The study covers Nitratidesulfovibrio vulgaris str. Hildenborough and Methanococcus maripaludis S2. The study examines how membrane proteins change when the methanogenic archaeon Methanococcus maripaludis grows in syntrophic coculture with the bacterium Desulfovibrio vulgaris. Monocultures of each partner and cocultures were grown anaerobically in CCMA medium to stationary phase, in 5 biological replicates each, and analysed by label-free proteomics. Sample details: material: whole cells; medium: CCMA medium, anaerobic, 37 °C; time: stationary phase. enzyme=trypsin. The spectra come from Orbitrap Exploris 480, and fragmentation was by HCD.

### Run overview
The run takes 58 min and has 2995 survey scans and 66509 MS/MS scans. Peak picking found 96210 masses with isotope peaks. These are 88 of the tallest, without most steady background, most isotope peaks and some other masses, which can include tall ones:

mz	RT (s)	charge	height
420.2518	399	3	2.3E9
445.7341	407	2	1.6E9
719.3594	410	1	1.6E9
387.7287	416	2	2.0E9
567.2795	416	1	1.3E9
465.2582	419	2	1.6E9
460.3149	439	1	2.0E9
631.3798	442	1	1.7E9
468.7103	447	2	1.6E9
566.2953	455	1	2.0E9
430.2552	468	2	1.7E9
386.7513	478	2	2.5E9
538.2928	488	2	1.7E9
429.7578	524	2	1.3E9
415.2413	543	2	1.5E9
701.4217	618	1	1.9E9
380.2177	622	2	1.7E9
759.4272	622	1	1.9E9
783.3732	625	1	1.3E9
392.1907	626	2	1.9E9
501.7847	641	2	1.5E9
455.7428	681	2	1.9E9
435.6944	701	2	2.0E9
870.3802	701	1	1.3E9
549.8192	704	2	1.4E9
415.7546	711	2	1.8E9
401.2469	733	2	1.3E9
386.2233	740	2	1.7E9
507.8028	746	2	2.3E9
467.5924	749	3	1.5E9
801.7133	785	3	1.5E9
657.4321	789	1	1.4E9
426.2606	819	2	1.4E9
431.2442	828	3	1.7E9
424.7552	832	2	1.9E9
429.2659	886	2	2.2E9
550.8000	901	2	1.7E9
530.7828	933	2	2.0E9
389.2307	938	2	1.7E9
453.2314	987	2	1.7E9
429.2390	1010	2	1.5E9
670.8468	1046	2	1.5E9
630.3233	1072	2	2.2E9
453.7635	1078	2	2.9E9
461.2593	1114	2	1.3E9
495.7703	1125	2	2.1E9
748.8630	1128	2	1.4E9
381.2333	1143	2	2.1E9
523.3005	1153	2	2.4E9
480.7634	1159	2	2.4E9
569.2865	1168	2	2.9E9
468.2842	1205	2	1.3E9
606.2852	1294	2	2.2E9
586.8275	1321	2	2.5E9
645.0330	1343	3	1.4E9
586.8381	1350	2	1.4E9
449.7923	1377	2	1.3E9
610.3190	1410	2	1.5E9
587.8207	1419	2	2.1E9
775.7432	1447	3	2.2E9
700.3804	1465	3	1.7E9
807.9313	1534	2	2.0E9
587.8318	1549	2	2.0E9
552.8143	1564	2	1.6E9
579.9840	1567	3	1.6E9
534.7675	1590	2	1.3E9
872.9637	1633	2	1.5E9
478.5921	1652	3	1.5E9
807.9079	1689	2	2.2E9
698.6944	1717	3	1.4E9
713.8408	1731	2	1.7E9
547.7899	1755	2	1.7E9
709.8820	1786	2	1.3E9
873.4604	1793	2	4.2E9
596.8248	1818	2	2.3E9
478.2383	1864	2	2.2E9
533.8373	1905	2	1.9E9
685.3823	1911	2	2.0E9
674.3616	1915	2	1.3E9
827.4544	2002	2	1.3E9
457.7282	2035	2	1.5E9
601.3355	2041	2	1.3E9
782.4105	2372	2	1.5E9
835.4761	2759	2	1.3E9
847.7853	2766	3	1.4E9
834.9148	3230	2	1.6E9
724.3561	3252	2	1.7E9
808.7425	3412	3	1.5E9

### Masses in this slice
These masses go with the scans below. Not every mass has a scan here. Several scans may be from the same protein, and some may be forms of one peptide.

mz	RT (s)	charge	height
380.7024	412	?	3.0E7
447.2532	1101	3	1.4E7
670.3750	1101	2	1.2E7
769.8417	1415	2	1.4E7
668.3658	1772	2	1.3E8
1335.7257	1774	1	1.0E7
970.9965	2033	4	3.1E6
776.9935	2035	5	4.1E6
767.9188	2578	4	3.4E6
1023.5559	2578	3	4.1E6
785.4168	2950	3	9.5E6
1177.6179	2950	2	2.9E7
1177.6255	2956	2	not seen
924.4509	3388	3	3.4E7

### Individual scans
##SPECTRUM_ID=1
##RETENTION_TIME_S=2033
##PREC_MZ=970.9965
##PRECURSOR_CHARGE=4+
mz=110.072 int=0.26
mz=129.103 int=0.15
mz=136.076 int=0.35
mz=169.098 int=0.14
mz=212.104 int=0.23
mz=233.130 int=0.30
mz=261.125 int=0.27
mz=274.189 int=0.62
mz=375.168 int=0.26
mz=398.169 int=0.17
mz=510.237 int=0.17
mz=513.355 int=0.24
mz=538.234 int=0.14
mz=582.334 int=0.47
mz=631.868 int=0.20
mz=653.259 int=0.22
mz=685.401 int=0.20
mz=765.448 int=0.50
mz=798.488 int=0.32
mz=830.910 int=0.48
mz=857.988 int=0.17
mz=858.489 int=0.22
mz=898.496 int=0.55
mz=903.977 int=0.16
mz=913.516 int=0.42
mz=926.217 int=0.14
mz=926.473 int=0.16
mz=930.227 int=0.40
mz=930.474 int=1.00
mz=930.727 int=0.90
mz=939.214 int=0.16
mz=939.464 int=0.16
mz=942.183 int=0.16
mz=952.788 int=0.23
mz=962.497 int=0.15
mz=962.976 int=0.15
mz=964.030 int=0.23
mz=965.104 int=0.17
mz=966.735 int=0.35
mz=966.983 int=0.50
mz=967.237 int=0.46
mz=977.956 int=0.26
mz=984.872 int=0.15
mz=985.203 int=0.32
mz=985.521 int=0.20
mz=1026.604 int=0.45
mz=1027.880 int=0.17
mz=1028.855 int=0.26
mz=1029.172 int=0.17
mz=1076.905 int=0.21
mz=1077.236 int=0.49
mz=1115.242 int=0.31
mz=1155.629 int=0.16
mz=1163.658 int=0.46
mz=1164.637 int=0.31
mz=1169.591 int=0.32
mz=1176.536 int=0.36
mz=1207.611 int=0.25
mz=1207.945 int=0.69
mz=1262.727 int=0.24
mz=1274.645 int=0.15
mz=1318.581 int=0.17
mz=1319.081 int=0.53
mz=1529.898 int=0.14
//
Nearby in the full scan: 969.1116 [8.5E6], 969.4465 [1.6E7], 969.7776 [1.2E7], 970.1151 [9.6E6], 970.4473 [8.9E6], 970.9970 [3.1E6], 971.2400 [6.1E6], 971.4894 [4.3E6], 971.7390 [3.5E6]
Marked peaks: 930.47 is y33++++ M+1, 930.73 is y33++++ M+2, 1207.95 is y32+++ M+1, 898.50 is y25+++, 966.98 is p-NH3++++ M+1, 765.45 is y14++, 1077.24 is y29+++ M+1, 582.33 is y10++, 1163.66 is y10, 967.24 is p-NH3++++ M+2, 1026.60 is y9, 913.52 is y8, 930.23 is y33++++, 1176.54 is b20++, 136.08 is imm. Y, 966.74 is p-NH3++++, 798.49 is y7, 985.20 is y27+++ M+1, 1169.59 is y31+++, 1115.24 is y30+++, 233.13 is a2, 261.13 is b2, 110.07 is imm. H, 375.17 is b3, 977.96 is b16++, 1207.61 is y32+++, 1262.73 is y11, 513.36 is y4, 212.10 is internal PN, 964.03 is y18++, 858.49 is y16++ M+1, 653.26 is b5, 1076.91 is y29+++, 631.87 is y11++, 685.40 is y6, 857.99 is y16++, 510.24 is a4, 1027.88 is y28+++, 398.17 is internal PDGQ, 942.18 is y26+++, 984.87 is y27+++, 129.10 is y1-H2O, 169.10 is internal PA, 538.23 is b4, 1529.90 is y14
Sequence: YPNYDFEQMPMRPALTPDGQPAVVHLDIGDRPLK (0.90)

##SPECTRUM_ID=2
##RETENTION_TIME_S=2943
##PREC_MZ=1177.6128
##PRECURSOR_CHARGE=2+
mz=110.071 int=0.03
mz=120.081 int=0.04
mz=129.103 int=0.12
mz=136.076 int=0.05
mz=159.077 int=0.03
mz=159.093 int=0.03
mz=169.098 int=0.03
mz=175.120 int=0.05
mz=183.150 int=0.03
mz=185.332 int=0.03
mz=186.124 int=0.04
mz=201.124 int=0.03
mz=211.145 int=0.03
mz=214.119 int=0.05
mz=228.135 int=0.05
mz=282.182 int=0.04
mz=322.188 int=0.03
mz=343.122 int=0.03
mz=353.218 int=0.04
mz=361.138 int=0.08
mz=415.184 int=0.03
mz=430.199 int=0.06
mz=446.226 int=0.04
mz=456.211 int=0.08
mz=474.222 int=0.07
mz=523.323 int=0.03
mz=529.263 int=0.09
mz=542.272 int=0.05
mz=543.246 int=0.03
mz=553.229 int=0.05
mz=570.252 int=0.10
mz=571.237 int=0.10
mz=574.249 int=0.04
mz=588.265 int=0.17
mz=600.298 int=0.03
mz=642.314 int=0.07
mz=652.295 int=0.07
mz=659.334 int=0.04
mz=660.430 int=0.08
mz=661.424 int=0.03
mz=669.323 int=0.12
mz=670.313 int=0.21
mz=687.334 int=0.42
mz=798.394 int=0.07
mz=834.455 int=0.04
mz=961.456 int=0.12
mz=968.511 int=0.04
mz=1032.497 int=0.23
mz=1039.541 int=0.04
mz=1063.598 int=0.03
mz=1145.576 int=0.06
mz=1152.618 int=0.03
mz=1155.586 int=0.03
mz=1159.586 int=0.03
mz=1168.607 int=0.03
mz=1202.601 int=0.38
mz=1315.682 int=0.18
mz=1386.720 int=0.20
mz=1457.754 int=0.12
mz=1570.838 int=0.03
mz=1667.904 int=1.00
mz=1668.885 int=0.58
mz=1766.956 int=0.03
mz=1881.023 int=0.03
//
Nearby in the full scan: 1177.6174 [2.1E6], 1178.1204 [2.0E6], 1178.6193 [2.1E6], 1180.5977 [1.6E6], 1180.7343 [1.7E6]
Marked peaks: 1667.90 is y15, 687.33 is b7, 1202.60 is y10, 1032.50 is y8, 670.31 is b7-NH3, 1386.72 is y12, 1315.68 is y11, 588.27 is b6, 961.46 is y7, 1457.75 is y13, 669.32 is b7-H2O, 571.24 is b6-NH3, 570.25 is b6-H2O, 456.21 is b5-H2O, 361.14 is b4, 474.22 is b5, 798.39 is y6, 1145.58 is y9, 175.12 is y1, 136.08 is imm. Y, 542.27 is y4, 214.12 is internal NV, 228.14 is internal LN, 353.22 is internal PLAA, 446.23 is a5, 659.33 is a7, 1039.54 is b11, 120.08 is imm. F, 282.18 is internal PLA, 834.46 is y15++, 186.12 is internal NV-CO, 968.51 is b10, 1152.62 is b12, 523.32 is internal PLAAIG, 343.12 is b4-H2O, 1570.84 is y14, 1766.96 is y16, 1168.61 is p-H2O++, 159.08 is b2, 183.15 is internal PL-CO, 1881.02 is y17, 322.19 is y2, 211.15 is internal PL
Sequence: SASDLNVPLAAIGIAYQQGYFR (0.99)

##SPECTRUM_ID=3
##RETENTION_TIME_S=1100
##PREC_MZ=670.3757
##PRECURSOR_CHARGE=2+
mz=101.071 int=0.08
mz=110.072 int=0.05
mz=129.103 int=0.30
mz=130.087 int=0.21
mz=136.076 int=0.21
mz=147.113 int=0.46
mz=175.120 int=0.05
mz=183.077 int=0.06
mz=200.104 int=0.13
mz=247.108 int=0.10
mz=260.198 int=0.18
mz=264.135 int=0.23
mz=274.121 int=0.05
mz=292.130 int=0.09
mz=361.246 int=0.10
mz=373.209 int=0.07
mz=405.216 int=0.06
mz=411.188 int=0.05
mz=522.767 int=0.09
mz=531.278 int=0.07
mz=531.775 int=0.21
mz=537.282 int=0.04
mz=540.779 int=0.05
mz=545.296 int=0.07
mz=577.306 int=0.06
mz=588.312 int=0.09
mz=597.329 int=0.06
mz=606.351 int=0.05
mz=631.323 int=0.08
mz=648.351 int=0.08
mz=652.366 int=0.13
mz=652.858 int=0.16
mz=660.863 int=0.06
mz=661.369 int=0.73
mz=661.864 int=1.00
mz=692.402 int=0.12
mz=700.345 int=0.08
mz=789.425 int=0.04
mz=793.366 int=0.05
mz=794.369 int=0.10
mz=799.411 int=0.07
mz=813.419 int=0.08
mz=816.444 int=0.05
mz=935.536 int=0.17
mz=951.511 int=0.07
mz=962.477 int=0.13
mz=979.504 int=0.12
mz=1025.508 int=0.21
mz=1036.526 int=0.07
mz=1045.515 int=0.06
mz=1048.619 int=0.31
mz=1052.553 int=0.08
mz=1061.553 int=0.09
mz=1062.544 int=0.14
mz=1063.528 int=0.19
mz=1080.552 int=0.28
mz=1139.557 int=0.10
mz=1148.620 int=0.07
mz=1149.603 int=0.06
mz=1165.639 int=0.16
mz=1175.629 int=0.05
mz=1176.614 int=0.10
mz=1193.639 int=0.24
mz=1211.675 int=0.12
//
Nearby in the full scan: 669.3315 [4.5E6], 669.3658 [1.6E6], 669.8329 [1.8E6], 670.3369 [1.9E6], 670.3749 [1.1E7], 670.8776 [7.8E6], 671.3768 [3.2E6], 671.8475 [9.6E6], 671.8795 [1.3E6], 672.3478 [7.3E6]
Marked peaks: 661.86 is p-NH3++, 661.37 is p-H2O++, 147.11 is y1, 1048.62 is y9, 129.10 is y1-H2O, 1080.55 is b9, 1193.64 is b10, 264.14 is a2, 130.09 is y1-NH3, 136.08 is imm. Y, 531.78 is b9-H2O++, 1063.53 is b9-NH3, 260.20 is y2, 935.54 is y8, 1165.64 is a10, 1062.54 is b9-H2O, 962.48 is b8-NH3, 979.50 is b8, 1211.68 is y10, 692.40 is y6, 1176.61 is b10-NH3, 361.25 is y3, 292.13 is b2, 588.31 is b10-H2O++, 648.35 is b5, 1052.55 is a9, 101.07 is a1, 631.32 is b5-NH3, 799.41 is b7-NH3, 373.21 is b6++, 951.51 is a8, 597.33 is b10++, 405.22 is b3, 606.35 is y10++, 274.12 is b2-H2O, 1175.63 is b10-H2O, 540.78 is b9++, 816.44 is b7
Sequence: QYLSRPAYTLK (0.99)

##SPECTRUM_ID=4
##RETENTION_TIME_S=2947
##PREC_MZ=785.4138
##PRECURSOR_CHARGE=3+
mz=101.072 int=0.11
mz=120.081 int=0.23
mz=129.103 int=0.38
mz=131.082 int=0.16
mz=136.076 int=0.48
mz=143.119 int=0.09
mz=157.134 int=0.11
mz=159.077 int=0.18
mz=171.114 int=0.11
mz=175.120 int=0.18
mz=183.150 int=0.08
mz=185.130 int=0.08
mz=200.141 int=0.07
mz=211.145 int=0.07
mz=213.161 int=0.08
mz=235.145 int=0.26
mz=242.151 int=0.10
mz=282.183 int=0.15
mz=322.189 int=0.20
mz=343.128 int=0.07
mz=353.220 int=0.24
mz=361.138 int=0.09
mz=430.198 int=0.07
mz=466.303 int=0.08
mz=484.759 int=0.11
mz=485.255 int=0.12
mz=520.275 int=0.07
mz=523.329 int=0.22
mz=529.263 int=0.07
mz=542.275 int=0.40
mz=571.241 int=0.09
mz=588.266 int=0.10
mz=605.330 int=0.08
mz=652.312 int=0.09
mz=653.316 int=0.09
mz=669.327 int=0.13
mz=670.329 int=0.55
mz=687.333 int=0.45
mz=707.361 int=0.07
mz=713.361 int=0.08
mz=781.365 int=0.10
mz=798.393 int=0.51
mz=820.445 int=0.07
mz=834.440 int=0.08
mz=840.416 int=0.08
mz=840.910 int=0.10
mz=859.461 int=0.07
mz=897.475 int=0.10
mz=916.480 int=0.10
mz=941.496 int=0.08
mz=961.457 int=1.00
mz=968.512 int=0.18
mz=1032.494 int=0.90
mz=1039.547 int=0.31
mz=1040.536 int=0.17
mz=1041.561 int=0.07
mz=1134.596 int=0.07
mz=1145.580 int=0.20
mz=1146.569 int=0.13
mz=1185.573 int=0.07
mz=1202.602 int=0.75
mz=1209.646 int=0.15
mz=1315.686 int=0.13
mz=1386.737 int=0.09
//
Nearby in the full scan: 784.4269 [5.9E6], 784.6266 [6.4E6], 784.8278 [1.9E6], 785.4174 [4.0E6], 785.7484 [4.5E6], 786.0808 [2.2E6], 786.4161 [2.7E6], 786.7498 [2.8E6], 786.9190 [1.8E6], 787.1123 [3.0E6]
Same neutral mass as scan 2, in a different charge state and at about the same time. The peaks in common include that scan's y2, y4, y6, y7, y8, y9, y10 and y11.
Marked peaks: 961.46 is y7, 1032.49 is y8, 1202.60 is y10, 670.33 is y5, 798.39 is y6, 136.08 is imm. Y, 687.33 is b7, 542.28 is y4, 1039.55 is b11, 353.22 is internal PLAA, 120.08 is imm. F, 523.33 is internal PLAAIG, 1145.58 is y9, 322.19 is y2, 175.12 is y1, 968.51 is b10, 159.08 is b2, 131.08 is a2, 1209.65 is b13, 282.18 is internal PLA, 669.33 is b7-H2O, 1315.69 is y11, 485.26 is y3, 171.11 is internal IG, 157.13 is internal LA-CO, 101.07 is imm. Q, 781.37 is y6-NH3, 242.15 is internal AIG, 897.48 is b9, 588.27 is b6, 361.14 is b4, 571.24 is b6-NH3, 143.12 is internal IG-CO, 183.15 is internal PL-CO, 466.30 is internal PLAAI, 185.13 is internal LA, 1185.57 is y10-NH3, 430.20 is internal SDLN, 343.13 is b4-H2O, 211.15 is internal PL
Sequence: SASDLNVPLAAIGIAYQQGYFR (0.99)

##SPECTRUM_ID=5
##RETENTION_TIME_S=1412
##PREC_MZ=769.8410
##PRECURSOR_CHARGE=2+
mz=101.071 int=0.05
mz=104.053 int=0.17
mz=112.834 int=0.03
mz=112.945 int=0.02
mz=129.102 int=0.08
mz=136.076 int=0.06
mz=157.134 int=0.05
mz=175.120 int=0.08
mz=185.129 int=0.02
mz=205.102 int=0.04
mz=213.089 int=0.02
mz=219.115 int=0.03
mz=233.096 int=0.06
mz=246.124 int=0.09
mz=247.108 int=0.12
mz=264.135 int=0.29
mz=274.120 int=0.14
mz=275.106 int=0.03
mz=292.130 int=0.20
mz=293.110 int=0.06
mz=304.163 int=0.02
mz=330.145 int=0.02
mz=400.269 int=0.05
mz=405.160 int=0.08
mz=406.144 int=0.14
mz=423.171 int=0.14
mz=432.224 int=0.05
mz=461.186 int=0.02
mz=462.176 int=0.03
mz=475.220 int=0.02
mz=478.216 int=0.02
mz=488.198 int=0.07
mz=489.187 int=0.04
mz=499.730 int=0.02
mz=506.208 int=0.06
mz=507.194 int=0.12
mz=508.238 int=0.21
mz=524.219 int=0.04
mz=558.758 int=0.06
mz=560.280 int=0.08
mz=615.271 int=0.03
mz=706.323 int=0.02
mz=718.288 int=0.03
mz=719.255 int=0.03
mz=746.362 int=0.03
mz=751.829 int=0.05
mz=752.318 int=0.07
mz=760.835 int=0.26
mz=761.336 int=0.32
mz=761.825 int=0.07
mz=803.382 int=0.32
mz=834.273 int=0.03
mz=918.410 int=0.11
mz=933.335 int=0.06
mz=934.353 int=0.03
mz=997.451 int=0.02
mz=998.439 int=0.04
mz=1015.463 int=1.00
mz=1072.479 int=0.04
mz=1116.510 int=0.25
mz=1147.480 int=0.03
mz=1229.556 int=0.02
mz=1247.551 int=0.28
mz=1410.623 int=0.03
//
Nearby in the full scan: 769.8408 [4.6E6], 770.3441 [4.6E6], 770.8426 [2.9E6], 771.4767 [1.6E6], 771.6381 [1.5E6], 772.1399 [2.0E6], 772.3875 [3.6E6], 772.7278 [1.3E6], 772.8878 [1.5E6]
Marked peaks: 1015.46 is y8, 761.34 is p-H2O++ M+1, 803.38 is y6, 264.14 is a2, 1247.55 is y10, 760.84 is p-H2O++, 1116.51 is y9, 508.24 is y8++, 292.13 is b2, 104.05 is imm. M, 423.17 is b3, 274.12 is b2-H2O, 406.14 is b3-NH3, 507.19 is b4-NH3, 918.41 is y7, 175.12 is y1, 405.16 is b3-H2O, 560.28 is y4, 233.10 is internal MT, 136.08 is imm. Y, 506.21 is b4-H2O, 558.76 is y9++, 432.22 is y3, 101.07 is a1, 524.22 is b4, 205.10 is internal MT-CO, 998.44 is y8-NH3, 746.36 is y5, 615.27 is y10-H2O++, 1410.62 is y11, 718.29 is b6-H2O, 275.11 is b2-NH3, 997.45 is y8-H2O, 304.16 is y2, 213.09 is internal PD
Sequence: QYMTPDGWQQER (0.99)

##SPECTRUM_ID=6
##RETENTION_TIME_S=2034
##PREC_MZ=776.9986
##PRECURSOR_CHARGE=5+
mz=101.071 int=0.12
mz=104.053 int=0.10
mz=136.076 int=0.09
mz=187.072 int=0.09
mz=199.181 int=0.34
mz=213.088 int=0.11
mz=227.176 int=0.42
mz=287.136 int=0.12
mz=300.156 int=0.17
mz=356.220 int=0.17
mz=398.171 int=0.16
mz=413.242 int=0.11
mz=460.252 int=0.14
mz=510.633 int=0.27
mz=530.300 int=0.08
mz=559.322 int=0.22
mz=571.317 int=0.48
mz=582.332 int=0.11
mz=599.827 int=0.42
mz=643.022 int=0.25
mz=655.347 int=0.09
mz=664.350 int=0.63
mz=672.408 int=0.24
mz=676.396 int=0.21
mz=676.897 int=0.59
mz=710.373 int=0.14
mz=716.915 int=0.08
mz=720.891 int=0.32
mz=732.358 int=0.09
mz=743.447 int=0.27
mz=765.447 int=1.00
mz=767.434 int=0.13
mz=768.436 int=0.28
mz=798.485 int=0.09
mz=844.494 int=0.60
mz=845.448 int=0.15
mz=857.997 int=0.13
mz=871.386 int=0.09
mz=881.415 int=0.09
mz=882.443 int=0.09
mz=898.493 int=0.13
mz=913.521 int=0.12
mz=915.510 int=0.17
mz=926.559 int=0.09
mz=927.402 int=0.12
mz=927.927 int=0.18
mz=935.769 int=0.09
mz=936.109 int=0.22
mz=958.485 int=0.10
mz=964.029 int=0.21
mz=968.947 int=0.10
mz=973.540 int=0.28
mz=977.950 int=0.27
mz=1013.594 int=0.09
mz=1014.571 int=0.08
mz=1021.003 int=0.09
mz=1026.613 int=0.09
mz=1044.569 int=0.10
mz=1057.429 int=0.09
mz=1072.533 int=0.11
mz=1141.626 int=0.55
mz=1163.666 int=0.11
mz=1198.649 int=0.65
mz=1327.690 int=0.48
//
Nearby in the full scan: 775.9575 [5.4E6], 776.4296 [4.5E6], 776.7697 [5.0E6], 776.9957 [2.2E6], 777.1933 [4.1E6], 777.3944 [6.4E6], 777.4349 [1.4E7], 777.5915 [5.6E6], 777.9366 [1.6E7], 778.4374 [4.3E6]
Same neutral mass as scan 1, in a different charge state and at about the same time. Shared peaks include scan 1's y8, y9, y10, y10++, y14++, y16++, y18++ and y25+++.
Marked peaks: 765.45 is y14++, 510.63 is y14+++, 977.95 is b16++, 643.02 is y18+++, 964.03 is y18++, 915.51 is y17++, 398.17 is internal PDGQ, 898.49 is y25+++, 858.00 is y16++, 913.52 is y8, 101.07 is imm. Q, 582.33 is y10++, 1163.67 is y10, 968.95 is b16-H2O++, 104.05 is imm. M, 798.49 is y7, 1057.43 is b8, 1026.61 is y9, 136.08 is imm. Y, 716.92 is y13++
Sequence: YPNYDFEQMPMRPALTPDGQPAVVHLDIGDRPLK (0.90)
Looks chimeric with: ILEGPAETAIVDAVR, charge 2, m/z 777.44; its peaks: 227.18 is b2, 356.22 is b3, 413.24 is b4, 460.25 is y4, 559.32 is y5, 672.41 is y6, 710.37 is b7, 743.45 is y7, 844.49 is y8, 973.54 is y9, 1044.57 is y10, 1141.63 is y11, 1198.65 is y12, 1327.69 is y13

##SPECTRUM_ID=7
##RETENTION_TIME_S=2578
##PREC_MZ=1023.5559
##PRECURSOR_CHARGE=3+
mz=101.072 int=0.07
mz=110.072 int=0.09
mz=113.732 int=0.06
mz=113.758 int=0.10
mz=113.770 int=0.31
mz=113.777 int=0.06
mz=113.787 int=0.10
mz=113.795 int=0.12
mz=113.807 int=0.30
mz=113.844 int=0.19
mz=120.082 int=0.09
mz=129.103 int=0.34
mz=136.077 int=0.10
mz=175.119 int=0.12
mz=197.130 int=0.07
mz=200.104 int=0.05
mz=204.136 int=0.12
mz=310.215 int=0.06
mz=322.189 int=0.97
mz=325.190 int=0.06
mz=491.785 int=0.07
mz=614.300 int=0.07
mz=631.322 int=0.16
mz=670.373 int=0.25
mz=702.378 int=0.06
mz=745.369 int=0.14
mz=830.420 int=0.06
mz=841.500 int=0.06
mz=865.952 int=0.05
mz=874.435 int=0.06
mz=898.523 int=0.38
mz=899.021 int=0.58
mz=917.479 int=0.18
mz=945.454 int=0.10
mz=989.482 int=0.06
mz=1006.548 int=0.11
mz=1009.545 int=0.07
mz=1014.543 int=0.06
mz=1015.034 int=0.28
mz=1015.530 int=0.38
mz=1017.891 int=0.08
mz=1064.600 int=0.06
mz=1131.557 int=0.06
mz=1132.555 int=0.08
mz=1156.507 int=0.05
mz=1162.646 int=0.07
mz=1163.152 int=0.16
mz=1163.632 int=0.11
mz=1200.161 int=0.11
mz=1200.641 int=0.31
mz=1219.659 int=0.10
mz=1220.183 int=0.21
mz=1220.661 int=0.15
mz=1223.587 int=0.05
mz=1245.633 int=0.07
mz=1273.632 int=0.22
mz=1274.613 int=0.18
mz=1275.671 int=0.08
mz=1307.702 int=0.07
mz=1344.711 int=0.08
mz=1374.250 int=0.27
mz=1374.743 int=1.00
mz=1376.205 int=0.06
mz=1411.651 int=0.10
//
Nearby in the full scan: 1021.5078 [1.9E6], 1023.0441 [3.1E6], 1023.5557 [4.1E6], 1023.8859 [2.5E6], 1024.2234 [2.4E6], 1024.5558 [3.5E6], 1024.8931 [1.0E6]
Marked peaks: 322.19 is y2, 899.02 is b15++ M+1, 898.52 is b15++, 1374.25 is b24++, 670.37 is b5, 1273.63 is y11, 1163.15 is b20++ M+1, 631.32 is y5, 745.37 is y6, 175.12 is y1, 1200.16 is y21++, 945.45 is y8, 1219.66 is b21++, 136.08 is imm. Y, 120.08 is imm. F, 1017.89 is p-NH3+++, 614.30 is y5-NH3, 491.79 is b8++, 1162.65 is b20++, 1307.70 is b23-H2O++, 1064.60 is b9-NH3, 310.22 is internal VPL
Sequence: IWRVDVGRVPLYLLDTNIAENPPDFR (0.90)

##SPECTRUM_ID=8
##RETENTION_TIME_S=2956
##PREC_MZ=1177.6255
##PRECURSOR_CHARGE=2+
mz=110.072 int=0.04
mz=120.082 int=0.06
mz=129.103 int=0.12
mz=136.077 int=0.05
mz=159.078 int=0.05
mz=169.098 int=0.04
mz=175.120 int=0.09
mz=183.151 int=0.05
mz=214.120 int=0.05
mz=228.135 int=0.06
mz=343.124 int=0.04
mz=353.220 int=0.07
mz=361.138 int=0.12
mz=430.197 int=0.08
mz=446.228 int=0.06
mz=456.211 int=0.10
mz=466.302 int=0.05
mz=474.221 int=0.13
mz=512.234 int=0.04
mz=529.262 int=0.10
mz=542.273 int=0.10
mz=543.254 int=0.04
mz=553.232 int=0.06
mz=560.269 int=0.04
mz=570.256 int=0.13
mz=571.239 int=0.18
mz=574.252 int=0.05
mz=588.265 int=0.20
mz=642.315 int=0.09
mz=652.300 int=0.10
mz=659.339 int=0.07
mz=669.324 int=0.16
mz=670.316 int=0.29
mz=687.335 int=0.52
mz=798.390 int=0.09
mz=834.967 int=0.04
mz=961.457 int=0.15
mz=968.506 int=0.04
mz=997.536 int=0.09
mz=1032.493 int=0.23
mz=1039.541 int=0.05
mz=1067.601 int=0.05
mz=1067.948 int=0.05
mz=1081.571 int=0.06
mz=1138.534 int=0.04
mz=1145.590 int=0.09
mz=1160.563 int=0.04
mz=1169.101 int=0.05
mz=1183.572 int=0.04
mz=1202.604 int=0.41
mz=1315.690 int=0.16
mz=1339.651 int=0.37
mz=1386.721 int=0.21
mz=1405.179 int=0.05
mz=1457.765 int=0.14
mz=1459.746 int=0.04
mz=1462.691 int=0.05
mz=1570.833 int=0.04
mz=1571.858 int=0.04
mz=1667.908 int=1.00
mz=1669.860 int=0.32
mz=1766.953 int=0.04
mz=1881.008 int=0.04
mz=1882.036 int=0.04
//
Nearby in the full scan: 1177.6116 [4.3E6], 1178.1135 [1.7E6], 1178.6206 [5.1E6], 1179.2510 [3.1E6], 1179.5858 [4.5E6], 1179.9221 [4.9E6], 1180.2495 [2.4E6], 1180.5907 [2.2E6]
Same neutral mass as scan 4, at another charge and at about the same time. The peaks in common include that scan's y1, y4, y6, y7, y8, y9, y10 and y11.
Marked peaks: 1667.91 is y15, 687.34 is b7, 1202.60 is y10, 670.32 is b7-NH3, 1032.49 is y8, 1386.72 is y12, 588.27 is b6, 571.24 is b6-NH3, 1315.69 is y11, 669.32 is b7-H2O, 961.46 is y7, 1457.77 is y13, 474.22 is b5, 570.26 is b6-H2O, 361.14 is b4, 542.27 is y4, 456.21 is b5-H2O, 175.12 is y1, 997.54 is y18++, 798.39 is y6, 1145.59 is y9, 430.20 is internal SDLN, 659.34 is a7, 353.22 is internal PLAA, 446.23 is a5, 120.08 is imm. F, 228.14 is internal LN, 214.12 is internal NV, 136.08 is imm. Y, 1169.10 is p-NH3++, 1039.54 is b11, 159.08 is b2, 466.30 is internal PLAAI, 1570.83 is y14, 343.12 is b4-H2O, 560.27 is a6, 1766.95 is y16, 1881.01 is y17, 968.51 is b10
Sequence: SASDLNVPLAAIGIAYQQGYFR (0.90)

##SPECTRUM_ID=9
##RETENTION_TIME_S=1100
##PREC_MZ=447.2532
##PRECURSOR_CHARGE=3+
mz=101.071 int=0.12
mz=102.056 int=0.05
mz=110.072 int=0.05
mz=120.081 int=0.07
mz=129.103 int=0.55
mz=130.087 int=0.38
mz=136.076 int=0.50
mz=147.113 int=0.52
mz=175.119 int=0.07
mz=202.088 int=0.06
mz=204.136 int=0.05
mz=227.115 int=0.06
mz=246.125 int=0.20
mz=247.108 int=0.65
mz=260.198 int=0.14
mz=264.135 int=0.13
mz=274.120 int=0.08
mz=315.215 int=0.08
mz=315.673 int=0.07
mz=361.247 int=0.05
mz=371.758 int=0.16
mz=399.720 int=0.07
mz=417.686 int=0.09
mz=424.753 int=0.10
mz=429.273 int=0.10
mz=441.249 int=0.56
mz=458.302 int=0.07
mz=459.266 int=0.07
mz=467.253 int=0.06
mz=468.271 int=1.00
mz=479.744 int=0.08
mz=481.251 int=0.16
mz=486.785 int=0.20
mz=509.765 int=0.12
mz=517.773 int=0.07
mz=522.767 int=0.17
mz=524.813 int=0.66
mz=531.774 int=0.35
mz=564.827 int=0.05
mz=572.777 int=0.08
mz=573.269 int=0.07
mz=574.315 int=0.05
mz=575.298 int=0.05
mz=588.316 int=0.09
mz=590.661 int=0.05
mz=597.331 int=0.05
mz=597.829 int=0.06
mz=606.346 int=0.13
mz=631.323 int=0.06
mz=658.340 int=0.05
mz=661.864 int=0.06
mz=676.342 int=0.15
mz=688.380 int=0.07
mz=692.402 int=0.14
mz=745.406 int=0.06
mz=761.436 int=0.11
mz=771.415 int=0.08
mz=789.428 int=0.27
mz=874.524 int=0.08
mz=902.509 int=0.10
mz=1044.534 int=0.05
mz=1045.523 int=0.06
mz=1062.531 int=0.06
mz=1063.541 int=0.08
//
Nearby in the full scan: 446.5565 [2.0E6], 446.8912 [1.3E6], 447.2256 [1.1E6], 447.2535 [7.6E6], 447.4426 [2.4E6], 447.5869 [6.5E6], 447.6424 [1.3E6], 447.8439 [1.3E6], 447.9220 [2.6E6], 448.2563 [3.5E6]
Same neutral mass as scan 3, at another charge and at about the same time. The peaks in common include that scan's y1, y2, y3, y6 and y10++.
Marked peaks: 468.27 is y8++, 524.81 is y9++, 441.25 is p-H2O+++, 129.10 is y1-H2O, 147.11 is y1, 136.08 is imm. Y, 130.09 is y1-NH3, 531.77 is b9-H2O++, 481.25 is b8-H2O++, 692.40 is y6, 260.20 is y2, 264.14 is a2, 606.35 is y10++, 101.07 is a1, 424.75 is y7++, 588.32 is b10-H2O++, 274.12 is b2-H2O, 1063.54 is b9-H2O M+1, 399.72 is b7-H2O++, 315.67 is b5-H2O++, 459.27 is y8-H2O++, 631.32 is b5-NH3, 1062.53 is b9-H2O, 597.83 is y10-NH3++, 745.41 is b6, 361.25 is y3
Sequence: QYLSRPAYTLK (0.99)

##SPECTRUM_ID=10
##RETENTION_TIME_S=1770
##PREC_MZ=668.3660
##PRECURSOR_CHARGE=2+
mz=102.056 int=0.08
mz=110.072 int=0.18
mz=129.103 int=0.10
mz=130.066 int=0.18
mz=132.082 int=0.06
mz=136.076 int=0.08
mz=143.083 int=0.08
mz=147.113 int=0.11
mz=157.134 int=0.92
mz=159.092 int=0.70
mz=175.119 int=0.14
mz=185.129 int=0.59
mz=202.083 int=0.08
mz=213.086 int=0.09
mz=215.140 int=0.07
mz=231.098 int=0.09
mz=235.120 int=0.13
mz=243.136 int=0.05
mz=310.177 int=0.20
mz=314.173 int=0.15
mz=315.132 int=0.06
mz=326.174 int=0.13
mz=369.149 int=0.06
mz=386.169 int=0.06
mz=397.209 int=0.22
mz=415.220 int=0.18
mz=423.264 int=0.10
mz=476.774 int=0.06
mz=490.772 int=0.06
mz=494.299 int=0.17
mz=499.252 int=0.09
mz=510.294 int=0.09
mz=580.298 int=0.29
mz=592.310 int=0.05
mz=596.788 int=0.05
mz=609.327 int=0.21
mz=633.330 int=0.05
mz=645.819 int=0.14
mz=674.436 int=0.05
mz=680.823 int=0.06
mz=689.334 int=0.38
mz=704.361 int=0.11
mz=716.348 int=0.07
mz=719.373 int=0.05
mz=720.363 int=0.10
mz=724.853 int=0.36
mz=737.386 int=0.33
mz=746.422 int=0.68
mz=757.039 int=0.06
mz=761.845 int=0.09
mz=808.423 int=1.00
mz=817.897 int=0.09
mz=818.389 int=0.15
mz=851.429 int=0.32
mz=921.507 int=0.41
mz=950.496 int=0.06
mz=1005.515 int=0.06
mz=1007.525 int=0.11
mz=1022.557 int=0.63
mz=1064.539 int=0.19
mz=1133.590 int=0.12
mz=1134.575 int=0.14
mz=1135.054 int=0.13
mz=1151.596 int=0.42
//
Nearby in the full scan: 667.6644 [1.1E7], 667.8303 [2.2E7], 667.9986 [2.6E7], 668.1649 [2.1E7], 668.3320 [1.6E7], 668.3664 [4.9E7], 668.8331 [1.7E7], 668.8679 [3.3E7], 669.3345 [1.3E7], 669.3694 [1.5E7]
Marked peaks: 808.42 is y7, 157.13 is a2, 1022.56 is y9, 185.13 is b2, 1151.60 is y10, 921.51 is y8, 737.39 is y6, 397.21 is b4-H2O, 609.33 is y5, 310.18 is y2, 415.22 is b4, 494.30 is y4, 314.17 is b3, 1134.58 is y10-NH3, 1133.59 is y10-H2O, 147.11 is y1, 129.10 is y1-H2O, 720.36 is y6-NH3, 423.26 is y3, 213.09 is internal ET-H2O, 510.29 is b5-H2O, 231.10 is internal ET, 102.06 is imm. E, 136.08 is imm. Y, 215.14 is internal TL, 386.17 is internal AQDA, 315.13 is internal AQD, 719.37 is y6-H2O, 243.14 is internal LE
Sequence: ALETLAQDALYK (0.99)
Looks chimeric with: SGGAGGVFADLETR, charge 2, m/z 668.83; its peaks: 175.12 is y1, 202.08 is b3, 704.36 is y6, 851.43 is y7, 950.50 is y8, 1007.53 is y9, 1064.54 is y10

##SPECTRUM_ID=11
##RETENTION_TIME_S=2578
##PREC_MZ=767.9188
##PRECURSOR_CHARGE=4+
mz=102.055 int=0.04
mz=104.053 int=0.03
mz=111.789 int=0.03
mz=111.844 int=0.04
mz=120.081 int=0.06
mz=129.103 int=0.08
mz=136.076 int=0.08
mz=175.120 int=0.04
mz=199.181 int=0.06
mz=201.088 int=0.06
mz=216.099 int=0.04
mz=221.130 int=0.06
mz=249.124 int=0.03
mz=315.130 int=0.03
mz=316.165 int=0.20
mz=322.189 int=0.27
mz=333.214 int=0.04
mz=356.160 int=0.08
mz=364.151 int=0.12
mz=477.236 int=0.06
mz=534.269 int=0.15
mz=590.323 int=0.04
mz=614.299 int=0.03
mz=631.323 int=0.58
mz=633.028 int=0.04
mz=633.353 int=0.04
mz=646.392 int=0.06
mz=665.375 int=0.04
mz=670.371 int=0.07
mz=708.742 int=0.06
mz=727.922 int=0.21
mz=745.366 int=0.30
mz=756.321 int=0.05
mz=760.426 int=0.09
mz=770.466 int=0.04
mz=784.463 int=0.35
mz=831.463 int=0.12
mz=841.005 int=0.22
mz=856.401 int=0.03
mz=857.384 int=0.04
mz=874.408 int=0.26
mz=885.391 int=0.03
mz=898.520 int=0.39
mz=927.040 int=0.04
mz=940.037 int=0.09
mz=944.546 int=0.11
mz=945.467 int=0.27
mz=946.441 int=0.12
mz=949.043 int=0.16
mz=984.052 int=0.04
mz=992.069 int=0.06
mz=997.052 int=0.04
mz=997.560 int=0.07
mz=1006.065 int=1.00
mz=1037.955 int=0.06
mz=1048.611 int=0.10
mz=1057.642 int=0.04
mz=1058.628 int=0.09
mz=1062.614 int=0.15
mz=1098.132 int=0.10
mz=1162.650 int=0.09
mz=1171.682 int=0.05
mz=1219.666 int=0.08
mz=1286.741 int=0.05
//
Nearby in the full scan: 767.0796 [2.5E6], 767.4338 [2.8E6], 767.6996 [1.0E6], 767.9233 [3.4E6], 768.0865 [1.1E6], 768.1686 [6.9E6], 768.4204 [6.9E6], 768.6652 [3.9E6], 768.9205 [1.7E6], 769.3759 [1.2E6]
The same neutral mass as scan 7, at another charge and at about the same time. The peaks in common include scan 7's b5, b15++, b20++, b21++, y1, y2, y5 and y6.
Marked peaks: 1006.07 is b17++, 631.32 is y5, 898.52 is b15++, 784.46 is b13++, 745.37 is y6, 322.19 is y2, 874.41 is y7, 841.01 is b14++, 727.92 is b12++, 316.17 is y5++, 949.04 is b16++, 534.27 is y4, 1062.61 is b18++, 1098.13 is b19++, 940.04 is b16-H2O++, 1162.65 is b20++, 1219.67 is b21++, 136.08 is imm. Y, 997.56 is b17-NH3++, 670.37 is b5, 120.08 is imm. F, 708.74 is b18+++, 201.09 is internal AE, 646.39 is b11++, 102.06 is imm. E, 997.05 is b17-H2O++, 857.38 is y7-NH3, 216.10 is internal TN, 633.03 is b16+++, 175.12 is y1, 315.13 is internal AEN, 856.40 is y7-H2O, 614.30 is y5-NH3
Sequence: IWRVDVGRVPLYLLDTNIAENPPDFR (0.99)
Looks chimeric with: TFDLLLAAQEVSVK, charge 2, m/z 767.44; its peaks: 249.12 is b2, 333.21 is y3, 364.15 is b3, 477.24 is b4, 590.32 is b5, 760.43 is y7, 831.46 is y8, 944.55 is y9

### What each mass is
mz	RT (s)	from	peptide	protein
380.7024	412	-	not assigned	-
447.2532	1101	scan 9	QYLSRPAYTLK	glycogen phosphorylase (Q729K1)
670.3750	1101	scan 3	QYLSRPAYTLK	glycogen phosphorylase (Q729K1)
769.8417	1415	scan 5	QYMTPDGWQQER	glycogen phosphorylase (Q729K1)
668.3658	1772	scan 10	ALETLAQDALYK	glycogen phosphorylase (Q729K1)
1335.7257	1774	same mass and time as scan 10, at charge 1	ALETLAQDALYK	glycogen phosphorylase (Q729K1)
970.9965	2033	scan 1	YPNYDFEQMPMRPALTPDGQPAVVHLDIGDRPLK	glycogen phosphorylase (Q729K1)
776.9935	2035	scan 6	YPNYDFEQMPMRPALTPDGQPAVVHLDIGDRPLK	glycogen phosphorylase (Q729K1)
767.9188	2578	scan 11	IWRVDVGRVPLYLLDTNIAENPPDFR	glycogen phosphorylase (Q729K1)
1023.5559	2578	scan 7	IWRVDVGRVPLYLLDTNIAENPPDFR	glycogen phosphorylase (Q729K1)
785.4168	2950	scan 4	SASDLNVPLAAIGIAYQQGYFR	glycogen phosphorylase (Q729K1)
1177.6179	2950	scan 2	SASDLNVPLAAIGIAYQQGYFR	glycogen phosphorylase (Q729K1)
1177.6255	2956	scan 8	SASDLNVPLAAIGIAYQQGYFR	glycogen phosphorylase (Q729K1)
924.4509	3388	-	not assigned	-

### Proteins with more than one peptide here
- Scans 1, 2, 3, 4, 5, 6, 7, 8, 9, 10 and 11: 6 peptides of glycogen phosphorylase (DVU_2349, Q729K1, Nitratidesulfovibrio vulgaris). These scans cover residues 65-76, 88-98, 138-205 and 208-233 of its 855 residues.